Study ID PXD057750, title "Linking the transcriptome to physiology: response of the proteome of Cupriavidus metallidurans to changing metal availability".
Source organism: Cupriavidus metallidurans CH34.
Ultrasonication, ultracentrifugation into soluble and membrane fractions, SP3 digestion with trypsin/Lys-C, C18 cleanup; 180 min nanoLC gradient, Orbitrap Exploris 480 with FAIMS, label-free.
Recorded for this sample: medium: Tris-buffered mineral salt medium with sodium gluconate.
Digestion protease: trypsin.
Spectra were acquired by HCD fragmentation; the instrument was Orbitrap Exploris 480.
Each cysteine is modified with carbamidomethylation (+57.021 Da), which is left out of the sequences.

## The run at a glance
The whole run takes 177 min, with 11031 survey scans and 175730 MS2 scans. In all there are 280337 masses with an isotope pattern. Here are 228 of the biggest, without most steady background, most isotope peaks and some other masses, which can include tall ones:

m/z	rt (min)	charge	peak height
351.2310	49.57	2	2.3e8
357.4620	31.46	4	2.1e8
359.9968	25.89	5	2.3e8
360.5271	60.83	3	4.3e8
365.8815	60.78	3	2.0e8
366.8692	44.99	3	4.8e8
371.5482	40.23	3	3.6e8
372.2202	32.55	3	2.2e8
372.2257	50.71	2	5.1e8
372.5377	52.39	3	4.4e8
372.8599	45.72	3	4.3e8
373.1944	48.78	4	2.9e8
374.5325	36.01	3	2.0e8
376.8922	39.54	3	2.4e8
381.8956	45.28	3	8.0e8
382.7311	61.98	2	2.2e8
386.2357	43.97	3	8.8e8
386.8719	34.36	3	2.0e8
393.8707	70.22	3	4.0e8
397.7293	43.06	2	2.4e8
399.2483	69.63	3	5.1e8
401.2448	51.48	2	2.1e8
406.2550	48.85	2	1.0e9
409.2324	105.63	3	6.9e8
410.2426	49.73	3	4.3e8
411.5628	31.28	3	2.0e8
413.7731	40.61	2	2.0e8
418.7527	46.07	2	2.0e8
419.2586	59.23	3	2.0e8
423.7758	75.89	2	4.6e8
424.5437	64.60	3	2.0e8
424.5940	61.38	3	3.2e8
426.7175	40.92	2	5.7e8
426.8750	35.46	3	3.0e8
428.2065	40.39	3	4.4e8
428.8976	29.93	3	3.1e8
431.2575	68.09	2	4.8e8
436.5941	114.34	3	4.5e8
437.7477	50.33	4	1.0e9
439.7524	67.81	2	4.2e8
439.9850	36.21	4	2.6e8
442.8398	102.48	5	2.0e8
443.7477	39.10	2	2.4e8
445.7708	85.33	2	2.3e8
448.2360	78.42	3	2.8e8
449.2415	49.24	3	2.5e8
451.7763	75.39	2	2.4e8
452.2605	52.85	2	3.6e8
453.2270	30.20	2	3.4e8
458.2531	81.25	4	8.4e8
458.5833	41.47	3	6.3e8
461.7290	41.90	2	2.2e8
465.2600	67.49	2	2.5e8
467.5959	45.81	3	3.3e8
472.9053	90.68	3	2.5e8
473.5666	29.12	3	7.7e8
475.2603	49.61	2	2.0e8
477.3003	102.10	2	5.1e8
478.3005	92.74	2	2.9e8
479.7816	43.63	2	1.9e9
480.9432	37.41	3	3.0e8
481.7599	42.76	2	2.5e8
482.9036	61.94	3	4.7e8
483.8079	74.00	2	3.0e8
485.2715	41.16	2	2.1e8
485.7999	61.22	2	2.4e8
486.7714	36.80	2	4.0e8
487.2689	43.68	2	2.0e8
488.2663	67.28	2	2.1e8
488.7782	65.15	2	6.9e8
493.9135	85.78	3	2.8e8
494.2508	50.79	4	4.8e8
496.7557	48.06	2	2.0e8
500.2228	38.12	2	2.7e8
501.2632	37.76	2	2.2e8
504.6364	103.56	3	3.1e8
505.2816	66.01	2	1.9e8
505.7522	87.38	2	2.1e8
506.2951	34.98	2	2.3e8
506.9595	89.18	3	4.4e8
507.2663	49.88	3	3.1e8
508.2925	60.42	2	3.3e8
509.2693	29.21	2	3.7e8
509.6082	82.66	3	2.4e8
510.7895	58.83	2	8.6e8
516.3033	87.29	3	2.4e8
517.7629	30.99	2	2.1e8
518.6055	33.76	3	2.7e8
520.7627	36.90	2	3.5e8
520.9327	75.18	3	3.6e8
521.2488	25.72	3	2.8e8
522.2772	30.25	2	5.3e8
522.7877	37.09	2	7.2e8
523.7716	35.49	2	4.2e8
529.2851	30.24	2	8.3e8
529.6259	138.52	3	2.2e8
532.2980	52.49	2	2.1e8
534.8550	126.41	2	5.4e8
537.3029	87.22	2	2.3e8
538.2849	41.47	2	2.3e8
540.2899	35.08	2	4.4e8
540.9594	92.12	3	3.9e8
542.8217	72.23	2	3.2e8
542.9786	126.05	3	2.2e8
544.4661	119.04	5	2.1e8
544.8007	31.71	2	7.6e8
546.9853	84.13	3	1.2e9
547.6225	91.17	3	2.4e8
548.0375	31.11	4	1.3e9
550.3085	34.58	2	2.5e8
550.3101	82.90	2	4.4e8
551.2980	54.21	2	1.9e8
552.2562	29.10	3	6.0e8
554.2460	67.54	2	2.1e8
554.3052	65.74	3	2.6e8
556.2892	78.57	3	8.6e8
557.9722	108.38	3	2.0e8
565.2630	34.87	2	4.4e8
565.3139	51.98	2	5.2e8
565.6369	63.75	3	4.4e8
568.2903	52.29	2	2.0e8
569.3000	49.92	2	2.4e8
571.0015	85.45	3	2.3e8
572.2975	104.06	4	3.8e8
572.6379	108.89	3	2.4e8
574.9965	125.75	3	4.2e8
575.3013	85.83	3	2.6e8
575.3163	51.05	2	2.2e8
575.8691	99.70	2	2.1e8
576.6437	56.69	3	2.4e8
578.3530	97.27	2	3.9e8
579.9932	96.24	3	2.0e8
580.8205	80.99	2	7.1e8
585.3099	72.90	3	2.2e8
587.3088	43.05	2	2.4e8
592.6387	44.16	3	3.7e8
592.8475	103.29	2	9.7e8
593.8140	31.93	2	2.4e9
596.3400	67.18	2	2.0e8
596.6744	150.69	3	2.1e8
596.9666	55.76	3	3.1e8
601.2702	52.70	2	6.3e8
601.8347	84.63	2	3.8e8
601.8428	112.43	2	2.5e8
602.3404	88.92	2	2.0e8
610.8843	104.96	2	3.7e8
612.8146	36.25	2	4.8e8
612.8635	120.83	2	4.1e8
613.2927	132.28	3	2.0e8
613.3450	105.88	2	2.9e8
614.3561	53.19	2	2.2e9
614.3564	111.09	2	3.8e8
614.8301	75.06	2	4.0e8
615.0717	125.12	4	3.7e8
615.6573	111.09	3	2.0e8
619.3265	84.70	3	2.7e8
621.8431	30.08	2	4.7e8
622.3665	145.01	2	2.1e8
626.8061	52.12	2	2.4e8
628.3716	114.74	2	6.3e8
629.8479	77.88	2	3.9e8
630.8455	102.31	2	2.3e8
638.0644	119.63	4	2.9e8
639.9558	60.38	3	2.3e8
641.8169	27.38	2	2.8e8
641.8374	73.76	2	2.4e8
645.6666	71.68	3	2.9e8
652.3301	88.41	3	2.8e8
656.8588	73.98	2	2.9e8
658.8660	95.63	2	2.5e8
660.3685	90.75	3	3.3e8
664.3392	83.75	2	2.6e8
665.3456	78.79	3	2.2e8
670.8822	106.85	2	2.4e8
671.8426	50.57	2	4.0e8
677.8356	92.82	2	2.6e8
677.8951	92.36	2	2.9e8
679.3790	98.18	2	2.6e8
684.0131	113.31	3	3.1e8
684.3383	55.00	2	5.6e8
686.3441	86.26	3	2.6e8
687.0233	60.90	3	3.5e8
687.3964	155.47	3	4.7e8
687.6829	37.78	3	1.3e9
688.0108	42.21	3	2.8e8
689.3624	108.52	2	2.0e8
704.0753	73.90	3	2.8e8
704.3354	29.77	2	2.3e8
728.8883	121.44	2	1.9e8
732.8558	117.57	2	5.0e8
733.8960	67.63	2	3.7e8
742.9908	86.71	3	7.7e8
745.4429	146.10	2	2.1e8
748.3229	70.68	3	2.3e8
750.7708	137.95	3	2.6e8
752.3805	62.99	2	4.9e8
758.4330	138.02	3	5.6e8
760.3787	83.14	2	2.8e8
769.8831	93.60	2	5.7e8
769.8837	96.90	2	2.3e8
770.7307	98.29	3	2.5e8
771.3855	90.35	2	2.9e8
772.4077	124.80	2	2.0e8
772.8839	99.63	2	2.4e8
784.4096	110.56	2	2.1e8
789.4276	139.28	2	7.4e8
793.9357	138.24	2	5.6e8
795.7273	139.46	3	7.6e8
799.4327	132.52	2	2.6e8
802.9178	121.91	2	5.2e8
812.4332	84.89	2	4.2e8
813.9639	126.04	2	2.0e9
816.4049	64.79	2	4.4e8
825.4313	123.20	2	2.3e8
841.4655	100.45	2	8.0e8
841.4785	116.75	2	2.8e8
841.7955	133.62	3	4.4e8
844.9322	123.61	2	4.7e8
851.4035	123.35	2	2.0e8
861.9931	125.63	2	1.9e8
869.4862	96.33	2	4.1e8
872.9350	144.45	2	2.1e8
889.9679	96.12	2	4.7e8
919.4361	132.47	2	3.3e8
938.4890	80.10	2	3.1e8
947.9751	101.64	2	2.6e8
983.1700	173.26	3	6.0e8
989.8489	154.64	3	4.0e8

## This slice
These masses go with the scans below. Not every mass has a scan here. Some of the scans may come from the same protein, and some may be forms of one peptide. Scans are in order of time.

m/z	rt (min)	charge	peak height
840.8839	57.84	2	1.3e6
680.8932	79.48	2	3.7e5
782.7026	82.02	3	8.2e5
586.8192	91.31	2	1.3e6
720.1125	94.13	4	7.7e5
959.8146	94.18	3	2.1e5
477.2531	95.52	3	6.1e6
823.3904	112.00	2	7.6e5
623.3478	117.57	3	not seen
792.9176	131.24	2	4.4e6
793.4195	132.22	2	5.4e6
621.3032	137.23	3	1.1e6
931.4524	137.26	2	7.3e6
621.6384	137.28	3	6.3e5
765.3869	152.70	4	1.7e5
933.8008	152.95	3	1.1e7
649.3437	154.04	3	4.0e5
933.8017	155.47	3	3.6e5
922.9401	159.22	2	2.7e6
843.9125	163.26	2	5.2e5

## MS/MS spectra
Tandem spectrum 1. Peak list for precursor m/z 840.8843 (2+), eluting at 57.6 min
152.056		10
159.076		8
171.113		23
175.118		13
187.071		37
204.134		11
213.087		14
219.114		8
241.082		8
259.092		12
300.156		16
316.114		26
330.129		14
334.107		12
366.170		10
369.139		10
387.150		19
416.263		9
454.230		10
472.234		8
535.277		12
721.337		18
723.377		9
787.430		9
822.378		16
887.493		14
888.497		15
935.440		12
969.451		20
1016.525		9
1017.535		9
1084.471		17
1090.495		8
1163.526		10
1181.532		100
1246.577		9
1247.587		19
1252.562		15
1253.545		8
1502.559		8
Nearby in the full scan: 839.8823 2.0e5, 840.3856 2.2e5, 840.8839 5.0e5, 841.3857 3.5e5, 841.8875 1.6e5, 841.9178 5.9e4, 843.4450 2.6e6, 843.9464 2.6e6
Call: LGEEAPDFTADTTEGK
Estimated confidence: firm
Could also be: none in contention
Fragment ions: 159.076 is int(GE-CO), 171.113 is b2, 187.071 is int(GE), 204.134 is y2, 213.087 is int(PD), 241.082 is int(EE-H2O), 259.092 is int(EE), 300.156 is b3, 316.114 is int(GEE), 330.129 is int(EEA), 387.150 is int(GEEA), 535.277 is y5, 721.337 is y7, 822.378 is y8, 969.451 is y9, 1084.471 is y10, 1163.526 is y11-H2O, 1181.532 is y11, 1252.562 is y12

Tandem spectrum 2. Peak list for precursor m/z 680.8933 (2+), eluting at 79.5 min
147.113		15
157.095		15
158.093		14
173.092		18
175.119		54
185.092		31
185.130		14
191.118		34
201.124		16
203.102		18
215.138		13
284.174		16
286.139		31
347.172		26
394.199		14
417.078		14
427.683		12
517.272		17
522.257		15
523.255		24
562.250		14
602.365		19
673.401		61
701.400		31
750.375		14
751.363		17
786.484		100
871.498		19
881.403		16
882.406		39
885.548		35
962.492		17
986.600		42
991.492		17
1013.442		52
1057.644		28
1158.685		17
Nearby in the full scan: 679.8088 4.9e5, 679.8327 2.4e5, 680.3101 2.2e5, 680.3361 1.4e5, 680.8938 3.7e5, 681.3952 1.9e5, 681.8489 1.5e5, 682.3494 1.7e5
Call: unknown

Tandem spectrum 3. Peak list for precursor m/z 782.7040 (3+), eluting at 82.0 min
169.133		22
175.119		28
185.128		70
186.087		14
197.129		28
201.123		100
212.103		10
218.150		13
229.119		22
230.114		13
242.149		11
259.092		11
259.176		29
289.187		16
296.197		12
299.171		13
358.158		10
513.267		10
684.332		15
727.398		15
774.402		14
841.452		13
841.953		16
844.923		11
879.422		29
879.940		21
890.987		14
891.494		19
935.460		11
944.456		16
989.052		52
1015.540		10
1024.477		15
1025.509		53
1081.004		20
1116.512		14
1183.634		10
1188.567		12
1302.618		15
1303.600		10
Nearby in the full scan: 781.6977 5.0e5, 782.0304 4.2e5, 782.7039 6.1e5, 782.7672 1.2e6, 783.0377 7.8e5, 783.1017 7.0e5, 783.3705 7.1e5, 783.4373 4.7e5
Call: DIEETQGATVNYPMIGDHDLK
Estimated confidence: good
Could also be: none in contention
Fragment ions: 201.123 is a2, 212.103 is int(GAT-H2O), 229.119 is b2, 230.114 is int(GAT), 358.158 is b3, 513.267 is y9^2, 684.332 is y6, 879.940 is y16^2, 1025.509 is y9, 1188.567 is y10, 1302.618 is y11, 1303.600 is b12-H2O

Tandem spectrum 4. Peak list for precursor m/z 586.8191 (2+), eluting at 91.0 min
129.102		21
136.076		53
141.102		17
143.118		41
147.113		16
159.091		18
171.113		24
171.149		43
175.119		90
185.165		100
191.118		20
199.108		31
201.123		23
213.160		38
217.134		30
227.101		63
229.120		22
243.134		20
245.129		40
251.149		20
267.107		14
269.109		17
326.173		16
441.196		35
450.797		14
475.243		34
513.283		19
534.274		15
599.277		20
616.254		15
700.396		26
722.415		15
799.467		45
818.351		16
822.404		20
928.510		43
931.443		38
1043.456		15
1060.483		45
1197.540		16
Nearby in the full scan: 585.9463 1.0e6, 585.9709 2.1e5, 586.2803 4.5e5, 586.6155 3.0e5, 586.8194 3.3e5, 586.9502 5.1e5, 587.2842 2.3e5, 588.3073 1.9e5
Call: FPEVDPLTVR
Estimated confidence: good
Could also be: none in contention
Fragment ions: 175.119 is y1, 217.134 is a2, 245.129 is b2, 326.173 is int(PEV), 441.196 is int(PEVD), 513.283 is y9^2, 700.396 is y6, 799.467 is y7, 928.510 is y8

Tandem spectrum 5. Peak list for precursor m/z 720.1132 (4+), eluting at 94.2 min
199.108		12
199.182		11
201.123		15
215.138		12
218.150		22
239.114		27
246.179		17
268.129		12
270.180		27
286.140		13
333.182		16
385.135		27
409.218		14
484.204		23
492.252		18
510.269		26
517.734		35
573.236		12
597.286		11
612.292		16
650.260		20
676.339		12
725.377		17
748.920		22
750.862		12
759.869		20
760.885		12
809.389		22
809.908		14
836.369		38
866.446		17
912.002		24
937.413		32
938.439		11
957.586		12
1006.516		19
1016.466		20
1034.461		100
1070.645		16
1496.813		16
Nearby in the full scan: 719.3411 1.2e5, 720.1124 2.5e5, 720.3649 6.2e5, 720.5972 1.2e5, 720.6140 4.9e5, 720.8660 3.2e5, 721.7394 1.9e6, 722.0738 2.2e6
Call: HTVATPVNWKPGDDVIIPTSVSDDDAK
Estimated confidence: good
Could also be: none in contention
Fragment ions: 199.108 is int(TP), 201.123 is y2-NH3, 218.150 is y2, 239.114 is b2, 268.129 is int(PTS-H2O), 286.140 is int(PTS), 333.182 is y3, 385.135 is int(PGDD), 409.218 is b4, 484.204 is int(PGDDV), 492.252 is b5-H2O, 510.269 is b5, 517.734 is y10^2, 597.286 is int(PGDDVI), 650.260 is y6, 750.862 is b14-H2O^2, 759.869 is b14^2, 809.389 is b15^2, 836.369 is y8, 937.413 is y9, 1006.516 is b9, 1016.466 is y10-H2O, 1034.461 is y10

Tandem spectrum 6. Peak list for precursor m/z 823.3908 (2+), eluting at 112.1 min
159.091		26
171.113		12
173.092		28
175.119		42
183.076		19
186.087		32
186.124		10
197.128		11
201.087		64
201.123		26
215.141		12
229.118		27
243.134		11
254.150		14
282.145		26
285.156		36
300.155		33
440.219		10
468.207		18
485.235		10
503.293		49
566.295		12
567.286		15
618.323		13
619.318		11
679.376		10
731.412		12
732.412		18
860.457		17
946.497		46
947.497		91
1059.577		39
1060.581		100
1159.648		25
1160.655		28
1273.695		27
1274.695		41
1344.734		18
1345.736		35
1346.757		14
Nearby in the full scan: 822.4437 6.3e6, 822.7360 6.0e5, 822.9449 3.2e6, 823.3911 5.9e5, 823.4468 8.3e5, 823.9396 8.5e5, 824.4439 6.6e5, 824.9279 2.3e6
Call: WTDTYDIAAALYDK
Estimated confidence: tentative
Could also be: none in contention
Fragment ions: 159.091 is immonium W

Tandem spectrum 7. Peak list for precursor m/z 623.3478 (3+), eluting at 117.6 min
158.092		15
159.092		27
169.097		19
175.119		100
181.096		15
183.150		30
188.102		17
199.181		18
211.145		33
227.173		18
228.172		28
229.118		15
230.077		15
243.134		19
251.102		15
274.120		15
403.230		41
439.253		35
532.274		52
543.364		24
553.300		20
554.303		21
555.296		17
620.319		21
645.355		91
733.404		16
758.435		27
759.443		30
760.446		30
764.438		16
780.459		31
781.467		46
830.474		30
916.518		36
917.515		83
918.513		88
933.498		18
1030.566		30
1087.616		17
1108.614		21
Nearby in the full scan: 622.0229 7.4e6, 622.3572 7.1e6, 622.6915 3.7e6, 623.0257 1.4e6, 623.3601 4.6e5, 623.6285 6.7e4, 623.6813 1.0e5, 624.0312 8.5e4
Call: none found

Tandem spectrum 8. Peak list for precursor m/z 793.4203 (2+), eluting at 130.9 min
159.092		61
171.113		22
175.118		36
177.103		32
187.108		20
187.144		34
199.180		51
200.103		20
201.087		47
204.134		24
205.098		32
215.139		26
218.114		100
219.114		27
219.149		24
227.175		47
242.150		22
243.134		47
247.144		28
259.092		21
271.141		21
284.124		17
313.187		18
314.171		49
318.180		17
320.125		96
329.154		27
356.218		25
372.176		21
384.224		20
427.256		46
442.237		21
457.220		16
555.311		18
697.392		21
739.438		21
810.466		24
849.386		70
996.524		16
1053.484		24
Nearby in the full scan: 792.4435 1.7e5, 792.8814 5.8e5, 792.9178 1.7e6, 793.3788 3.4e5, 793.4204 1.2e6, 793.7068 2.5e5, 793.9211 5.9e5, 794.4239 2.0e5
Call: ILEAIQAAWIEEAQ picked at isotope +1
Estimated confidence: fair
Could also be: none in contention
Fragment ions: 159.092 is immonium W, 199.180 is a2, 200.103 is y2-H2O, 201.087 is y2-NH3, 218.114 is y2, 227.175 is b2, 271.141 is int(QAA), 313.187 is int(AIQ), 314.171 is int(LEA), 356.218 is b3, 372.176 is int(IEE), 384.224 is int(AIQA), 427.256 is b4, 457.220 is int(QAAW), 739.438 is b7, 810.466 is b8

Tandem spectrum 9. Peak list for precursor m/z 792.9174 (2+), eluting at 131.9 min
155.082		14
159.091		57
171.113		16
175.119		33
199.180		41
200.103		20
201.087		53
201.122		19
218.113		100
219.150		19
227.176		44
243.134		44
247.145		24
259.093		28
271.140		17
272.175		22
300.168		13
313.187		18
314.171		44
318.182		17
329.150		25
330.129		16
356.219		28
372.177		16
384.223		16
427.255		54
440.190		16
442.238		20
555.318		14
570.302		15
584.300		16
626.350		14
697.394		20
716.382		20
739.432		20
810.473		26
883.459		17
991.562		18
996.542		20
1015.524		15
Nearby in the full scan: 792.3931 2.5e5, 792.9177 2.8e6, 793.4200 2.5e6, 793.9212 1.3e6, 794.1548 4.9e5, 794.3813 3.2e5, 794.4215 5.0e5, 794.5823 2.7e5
Call: ILEAIQAAWIEEAQ
Estimated confidence: firm
Could also be: none in contention
Fragment ions: 159.091 is immonium W, 199.180 is a2, 200.103 is y2-H2O, 201.087 is y2-NH3, 218.113 is y2, 227.176 is b2, 243.134 is int(LE), 259.093 is int(EE), 271.140 is int(QAA), 272.175 is int(WI-CO), 300.168 is int(WI), 313.187 is int(AIQ), 314.171 is int(LEA), 329.150 is y3-H2O, 330.129 is y3-NH3, 356.219 is b3, 372.177 is int(IEE), 384.223 is int(AIQA), 427.255 is b4, 739.432 is b7, 810.473 is b8, 996.542 is b9

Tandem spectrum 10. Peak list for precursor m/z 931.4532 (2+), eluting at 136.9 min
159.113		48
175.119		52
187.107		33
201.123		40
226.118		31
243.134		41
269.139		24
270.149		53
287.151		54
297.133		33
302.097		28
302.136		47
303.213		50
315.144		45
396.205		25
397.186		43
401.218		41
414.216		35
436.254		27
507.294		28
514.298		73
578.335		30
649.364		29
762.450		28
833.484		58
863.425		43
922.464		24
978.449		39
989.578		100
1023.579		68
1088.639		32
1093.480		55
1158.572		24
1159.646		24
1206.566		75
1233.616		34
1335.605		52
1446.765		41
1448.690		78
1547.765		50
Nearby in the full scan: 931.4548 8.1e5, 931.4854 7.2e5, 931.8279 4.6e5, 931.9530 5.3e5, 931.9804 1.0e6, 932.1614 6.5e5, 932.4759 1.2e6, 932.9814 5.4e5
Call: QWVLELDDFSDLPER
Estimated confidence: firm
Could also be: none in contention
Fragment ions: 175.119 is y1, 243.134 is int(LE), 287.151 is a2, 297.133 is b2-H2O, 315.144 is b2, 396.205 is b3-H2O, 397.186 is b3-NH3, 401.218 is y3, 414.216 is b3, 514.298 is y4, 863.425 is y7, 978.449 is y8, 1093.480 is y9, 1206.566 is y10, 1335.605 is y11, 1448.690 is y12, 1547.765 is y13

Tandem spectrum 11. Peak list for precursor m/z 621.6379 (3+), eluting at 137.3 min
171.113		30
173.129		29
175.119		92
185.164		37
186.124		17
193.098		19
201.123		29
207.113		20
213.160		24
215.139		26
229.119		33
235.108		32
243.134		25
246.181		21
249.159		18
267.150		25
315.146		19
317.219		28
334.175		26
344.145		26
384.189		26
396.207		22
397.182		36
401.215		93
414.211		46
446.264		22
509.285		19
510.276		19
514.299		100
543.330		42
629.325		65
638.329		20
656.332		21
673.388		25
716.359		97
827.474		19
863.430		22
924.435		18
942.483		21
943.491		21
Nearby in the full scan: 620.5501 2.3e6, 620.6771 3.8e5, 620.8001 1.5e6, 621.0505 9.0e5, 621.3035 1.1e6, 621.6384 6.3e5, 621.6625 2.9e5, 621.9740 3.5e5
Call: QWVLELDDFSDLPER picked at isotope +1
Estimated confidence: firm
Could also be: none in contention
Fragment ions: 175.119 is y1, 185.164 is int(VL-CO), 201.123 is int(LD-CO), 207.113 is int(FS-CO), 213.160 is int(VL), 215.139 is int(LE-CO), 229.119 is int(LD), 235.108 is int(FS), 243.134 is int(LE), 315.146 is b2, 344.145 is int(LDD), 384.189 is y3-NH3, 396.207 is b3-H2O, 397.182 is b3-NH3, 401.215 is y3, 414.211 is b3, 509.285 is b4-H2O, 510.276 is b4-NH3, 514.299 is y4, 629.325 is y5, 638.329 is b5-H2O, 716.359 is y6, 863.430 is y7

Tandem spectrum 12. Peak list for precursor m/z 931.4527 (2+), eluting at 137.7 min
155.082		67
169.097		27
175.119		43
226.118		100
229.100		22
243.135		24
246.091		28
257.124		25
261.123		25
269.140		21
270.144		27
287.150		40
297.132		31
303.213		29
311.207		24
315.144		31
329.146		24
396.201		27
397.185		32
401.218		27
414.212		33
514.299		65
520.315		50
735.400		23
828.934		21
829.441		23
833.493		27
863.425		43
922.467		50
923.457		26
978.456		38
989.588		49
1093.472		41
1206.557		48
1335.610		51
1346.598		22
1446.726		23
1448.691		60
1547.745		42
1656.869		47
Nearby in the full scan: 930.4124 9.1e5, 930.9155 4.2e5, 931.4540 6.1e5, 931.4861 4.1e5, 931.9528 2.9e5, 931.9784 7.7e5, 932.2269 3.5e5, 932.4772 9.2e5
The same precursor as scan 10. Shared peaks include that scan's y4, y7, y8, y9, y10, y11, y12 and y13.
Call: QWVLELDDFSDLPER
Estimated confidence: firm
Could also be: none in contention
Fragment ions: 175.119 is y1, 243.135 is int(LE), 287.150 is a2, 297.132 is b2-H2O, 315.144 is b2, 396.201 is b3-H2O, 397.185 is b3-NH3, 401.218 is y3, 414.212 is b3, 514.299 is y4, 863.425 is y7, 978.456 is y8, 1093.472 is y9, 1206.557 is y10, 1335.610 is y11, 1448.691 is y12, 1547.745 is y13

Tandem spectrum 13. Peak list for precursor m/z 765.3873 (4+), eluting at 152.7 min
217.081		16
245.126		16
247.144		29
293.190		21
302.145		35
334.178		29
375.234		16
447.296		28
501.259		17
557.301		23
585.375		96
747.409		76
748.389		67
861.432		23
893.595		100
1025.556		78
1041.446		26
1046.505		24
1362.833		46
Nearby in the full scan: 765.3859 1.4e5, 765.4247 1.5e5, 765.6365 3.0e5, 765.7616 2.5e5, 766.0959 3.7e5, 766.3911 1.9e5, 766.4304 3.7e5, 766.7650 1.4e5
Call: MKWTDTYDIAAALYDKFPEVDPLTVR
Estimated confidence: tentative
Could also be: none in contention
Fragment ions: 293.190 is y5^2, 375.234 is y3, 585.375 is y5, 1025.556 is y9, 1041.446 is b8

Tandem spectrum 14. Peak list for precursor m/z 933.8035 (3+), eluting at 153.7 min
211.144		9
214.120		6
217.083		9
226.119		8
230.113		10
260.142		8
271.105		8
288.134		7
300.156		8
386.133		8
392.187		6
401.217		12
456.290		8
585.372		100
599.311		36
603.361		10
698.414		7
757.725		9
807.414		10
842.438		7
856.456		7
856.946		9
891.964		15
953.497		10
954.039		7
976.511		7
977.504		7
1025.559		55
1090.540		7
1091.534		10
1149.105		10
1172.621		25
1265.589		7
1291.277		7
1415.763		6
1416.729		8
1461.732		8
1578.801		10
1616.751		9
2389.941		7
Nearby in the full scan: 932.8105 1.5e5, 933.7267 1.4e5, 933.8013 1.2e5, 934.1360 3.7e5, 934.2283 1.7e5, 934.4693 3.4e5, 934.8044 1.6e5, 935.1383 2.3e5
Call: WTDTYDIAAALYDKFPEVDPLTVR
Estimated confidence: good
Could also be: none in contention
Fragment ions: 211.144 is int(PL), 217.083 is int(TD), 260.142 is a2, 288.134 is b2, 300.156 is int(DIA), 585.372 is y5, 1025.559 is y9, 1172.621 is y10, 1415.763 is y12, 1578.801 is y13

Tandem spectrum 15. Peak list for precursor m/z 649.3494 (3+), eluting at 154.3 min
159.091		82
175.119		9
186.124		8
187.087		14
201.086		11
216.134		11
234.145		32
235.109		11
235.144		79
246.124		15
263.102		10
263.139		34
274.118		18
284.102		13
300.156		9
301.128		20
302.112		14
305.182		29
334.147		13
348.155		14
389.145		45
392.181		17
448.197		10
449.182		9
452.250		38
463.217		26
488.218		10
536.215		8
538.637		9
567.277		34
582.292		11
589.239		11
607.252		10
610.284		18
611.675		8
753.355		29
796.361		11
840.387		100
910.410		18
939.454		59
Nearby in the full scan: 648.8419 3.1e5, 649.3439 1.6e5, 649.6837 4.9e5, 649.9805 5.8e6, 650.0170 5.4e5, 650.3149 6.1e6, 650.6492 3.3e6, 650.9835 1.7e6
Call: unknown

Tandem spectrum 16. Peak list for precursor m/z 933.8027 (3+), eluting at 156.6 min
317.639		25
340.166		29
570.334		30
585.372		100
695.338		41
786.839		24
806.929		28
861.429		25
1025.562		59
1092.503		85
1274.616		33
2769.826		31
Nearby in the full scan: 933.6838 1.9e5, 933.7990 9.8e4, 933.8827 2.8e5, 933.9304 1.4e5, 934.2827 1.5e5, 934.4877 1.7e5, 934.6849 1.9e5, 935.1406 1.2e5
Call: WTDTYDIAAALYDKFPEVDPLTVR
Estimated confidence: tentative
Could also be: none in contention
Fragment ions: 585.372 is y5, 1025.562 is y9

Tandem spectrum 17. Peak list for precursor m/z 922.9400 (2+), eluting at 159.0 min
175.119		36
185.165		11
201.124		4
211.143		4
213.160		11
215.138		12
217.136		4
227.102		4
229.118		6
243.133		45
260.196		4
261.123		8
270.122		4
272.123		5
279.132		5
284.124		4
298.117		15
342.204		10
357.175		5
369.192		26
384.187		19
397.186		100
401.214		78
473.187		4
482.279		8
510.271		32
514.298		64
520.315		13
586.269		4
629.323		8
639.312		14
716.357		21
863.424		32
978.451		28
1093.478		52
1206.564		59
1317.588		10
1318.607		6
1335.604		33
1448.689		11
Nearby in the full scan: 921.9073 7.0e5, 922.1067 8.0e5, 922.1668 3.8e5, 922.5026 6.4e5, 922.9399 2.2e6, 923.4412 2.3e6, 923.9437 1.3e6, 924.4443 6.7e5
Relative to scan 12, this peptide measures about 17.03 Da lighter. Recurring here: scan 12's y3, y4, y7, y8, y9, y10, y11 and y12. Moved by the same mass: that scan's b2 to 298.117, b3 to 397.186.
Call: (pyro)-QWVLELDDFSDLPER
Estimated confidence: firm
Could also be: none in contention
Fragment ions: 175.119 is y1, 185.165 is int(VL-CO), 201.124 is int(LD-CO), 211.143 is int(LP), 213.160 is int(VL), 215.138 is int(LE-CO), 227.102 is int(PE), 229.118 is int(LD), 243.133 is int(LE), 270.122 is a2, 298.117 is b2, 342.204 is int(VLE), 369.192 is a3, 384.187 is y3-NH3, 397.186 is b3, 401.214 is y3, 473.187 is int(ELDD), 482.279 is a4, 510.271 is b4, 514.298 is y4, 629.323 is y5, 639.312 is b5, 716.357 is y6, 863.424 is y7, 978.451 is y8, 1093.478 is y9, 1206.564 is y10, 1317.588 is y11-H2O, 1335.604 is y11, 1448.689 is y12

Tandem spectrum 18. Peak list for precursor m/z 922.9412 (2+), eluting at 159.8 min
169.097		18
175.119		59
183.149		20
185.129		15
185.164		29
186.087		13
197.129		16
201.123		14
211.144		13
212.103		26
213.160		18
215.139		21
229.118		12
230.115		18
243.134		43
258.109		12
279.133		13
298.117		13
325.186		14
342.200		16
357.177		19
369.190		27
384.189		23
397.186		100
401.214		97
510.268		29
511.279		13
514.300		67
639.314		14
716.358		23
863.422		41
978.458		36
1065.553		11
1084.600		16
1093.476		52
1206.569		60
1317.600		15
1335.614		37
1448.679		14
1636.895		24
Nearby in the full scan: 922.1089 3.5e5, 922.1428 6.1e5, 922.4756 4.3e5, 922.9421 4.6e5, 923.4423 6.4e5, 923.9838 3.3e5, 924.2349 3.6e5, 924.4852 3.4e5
Same precursor as scan 17. Shared peaks include scan 17's y4, y6, y7, y8, y9, y10, y11 and y12.
Call: (pyro)-QWVLELDDFSDLPER
Estimated confidence: firm
Could also be: none in contention
Fragment ions: 175.119 is y1, 183.149 is int(LP-CO), 185.164 is int(VL-CO), 201.123 is int(LD-CO), 211.144 is int(LP), 213.160 is int(VL), 215.139 is int(LE-CO), 229.118 is int(LD), 243.134 is int(LE), 298.117 is b2, 342.200 is int(VLE), 369.190 is a3, 384.189 is y3-NH3, 397.186 is b3, 401.214 is y3, 510.268 is b4, 514.300 is y4, 639.314 is b5, 716.358 is y6, 863.422 is y7, 978.458 is y8, 1093.476 is y9, 1206.569 is y10, 1317.600 is y11-H2O, 1335.614 is y11, 1448.679 is y12

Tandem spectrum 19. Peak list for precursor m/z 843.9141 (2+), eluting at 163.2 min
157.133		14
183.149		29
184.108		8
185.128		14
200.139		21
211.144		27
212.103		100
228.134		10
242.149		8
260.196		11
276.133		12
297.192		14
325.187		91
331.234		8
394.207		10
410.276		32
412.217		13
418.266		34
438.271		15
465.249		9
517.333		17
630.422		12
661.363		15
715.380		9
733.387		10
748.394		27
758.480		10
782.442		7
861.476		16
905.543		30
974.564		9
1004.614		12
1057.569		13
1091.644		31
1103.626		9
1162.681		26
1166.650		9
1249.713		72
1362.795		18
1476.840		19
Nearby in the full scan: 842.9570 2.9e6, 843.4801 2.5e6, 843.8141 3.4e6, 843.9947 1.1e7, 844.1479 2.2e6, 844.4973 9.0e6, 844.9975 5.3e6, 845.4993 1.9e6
Call: not identified
A peptide near this m/z would explain some peaks: ALLTAERPSLNFLQLLSGVASATR, 3+, precursor 843.48. Ions: 185.128 is b2, 661.363 is y7, 748.394 is y8, 861.476 is y9, 974.564 is y10, 1166.650 is b11

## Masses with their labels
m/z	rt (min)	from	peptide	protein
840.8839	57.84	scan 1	LGEEAPDFTADTTEGK	1-Cysteine peroxiredoxin (Thiol peroxidase) (Q1LFS8)
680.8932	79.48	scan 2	unassigned	-
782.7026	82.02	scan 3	DIEETQGATVNYPMIGDHDLK	1-Cysteine peroxiredoxin (Thiol peroxidase) (Q1LFS8)
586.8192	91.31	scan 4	FPEVDPLTVR	Fe-S assembly protein IscX (Q1LPK9)
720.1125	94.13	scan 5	HTVATPVNWKPGDDVIIPTSVSDDDAK	1-Cysteine peroxiredoxin (Thiol peroxidase) (Q1LFS8)
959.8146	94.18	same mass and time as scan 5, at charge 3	HTVATPVNWKPGDDVIIPTSVSDDDAK	1-Cysteine peroxiredoxin (Thiol peroxidase) (Q1LFS8)
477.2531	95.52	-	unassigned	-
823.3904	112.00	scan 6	WTDTYDIAAALYDK (only a guess)	Fe-S assembly protein IscX (Q1LPK9), if the peptide is right
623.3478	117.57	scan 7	unassigned	-
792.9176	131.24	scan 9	ILEAIQAAWIEEAQ	Fe-S assembly protein IscX (Q1LPK9)
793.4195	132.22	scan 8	ILEAIQAAWIEEAQ picked at isotope +1 (uncertain)	Fe-S assembly protein IscX (Q1LPK9), if the peptide is right
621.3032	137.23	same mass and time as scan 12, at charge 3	QWVLELDDFSDLPER	Fe-S assembly protein IscX (Q1LPK9)
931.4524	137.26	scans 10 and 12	QWVLELDDFSDLPER	Fe-S assembly protein IscX (Q1LPK9)
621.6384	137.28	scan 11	QWVLELDDFSDLPER picked at isotope +1	Fe-S assembly protein IscX (Q1LPK9)
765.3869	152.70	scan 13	MKWTDTYDIAAALYDKFPEVDPLTVR (uncertain)	Fe-S assembly protein IscX (Q1LPK9), if the peptide is right
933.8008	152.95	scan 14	WTDTYDIAAALYDKFPEVDPLTVR	Fe-S assembly protein IscX (Q1LPK9)
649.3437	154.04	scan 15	unassigned	-
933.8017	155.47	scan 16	WTDTYDIAAALYDKFPEVDPLTVR (uncertain)	Fe-S assembly protein IscX (Q1LPK9), if the peptide is right
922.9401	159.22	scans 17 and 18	(pyro)-QWVLELDDFSDLPER	Fe-S assembly protein IscX (Q1LPK9)
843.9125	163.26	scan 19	unassigned	-

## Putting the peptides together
- Scans 1, 3 and 5: 3 peptides of 1-Cysteine peroxiredoxin (Thiol peroxidase) (Rmet_4131, Q1LFS8). These scans cover residues 5-20, 83-103 and 170-196 of its 217 residues.
- Scans 4, 9, 10, 11, 12, 14, 17 and 18: 4 peptides of Fe-S assembly protein IscX (Rmet_1031, Q1LPK9). These scans cover residues 3-26, 32-46 and 51-64 of its 64 residues. Scans 6, 8, 13 and 16 may belong here too.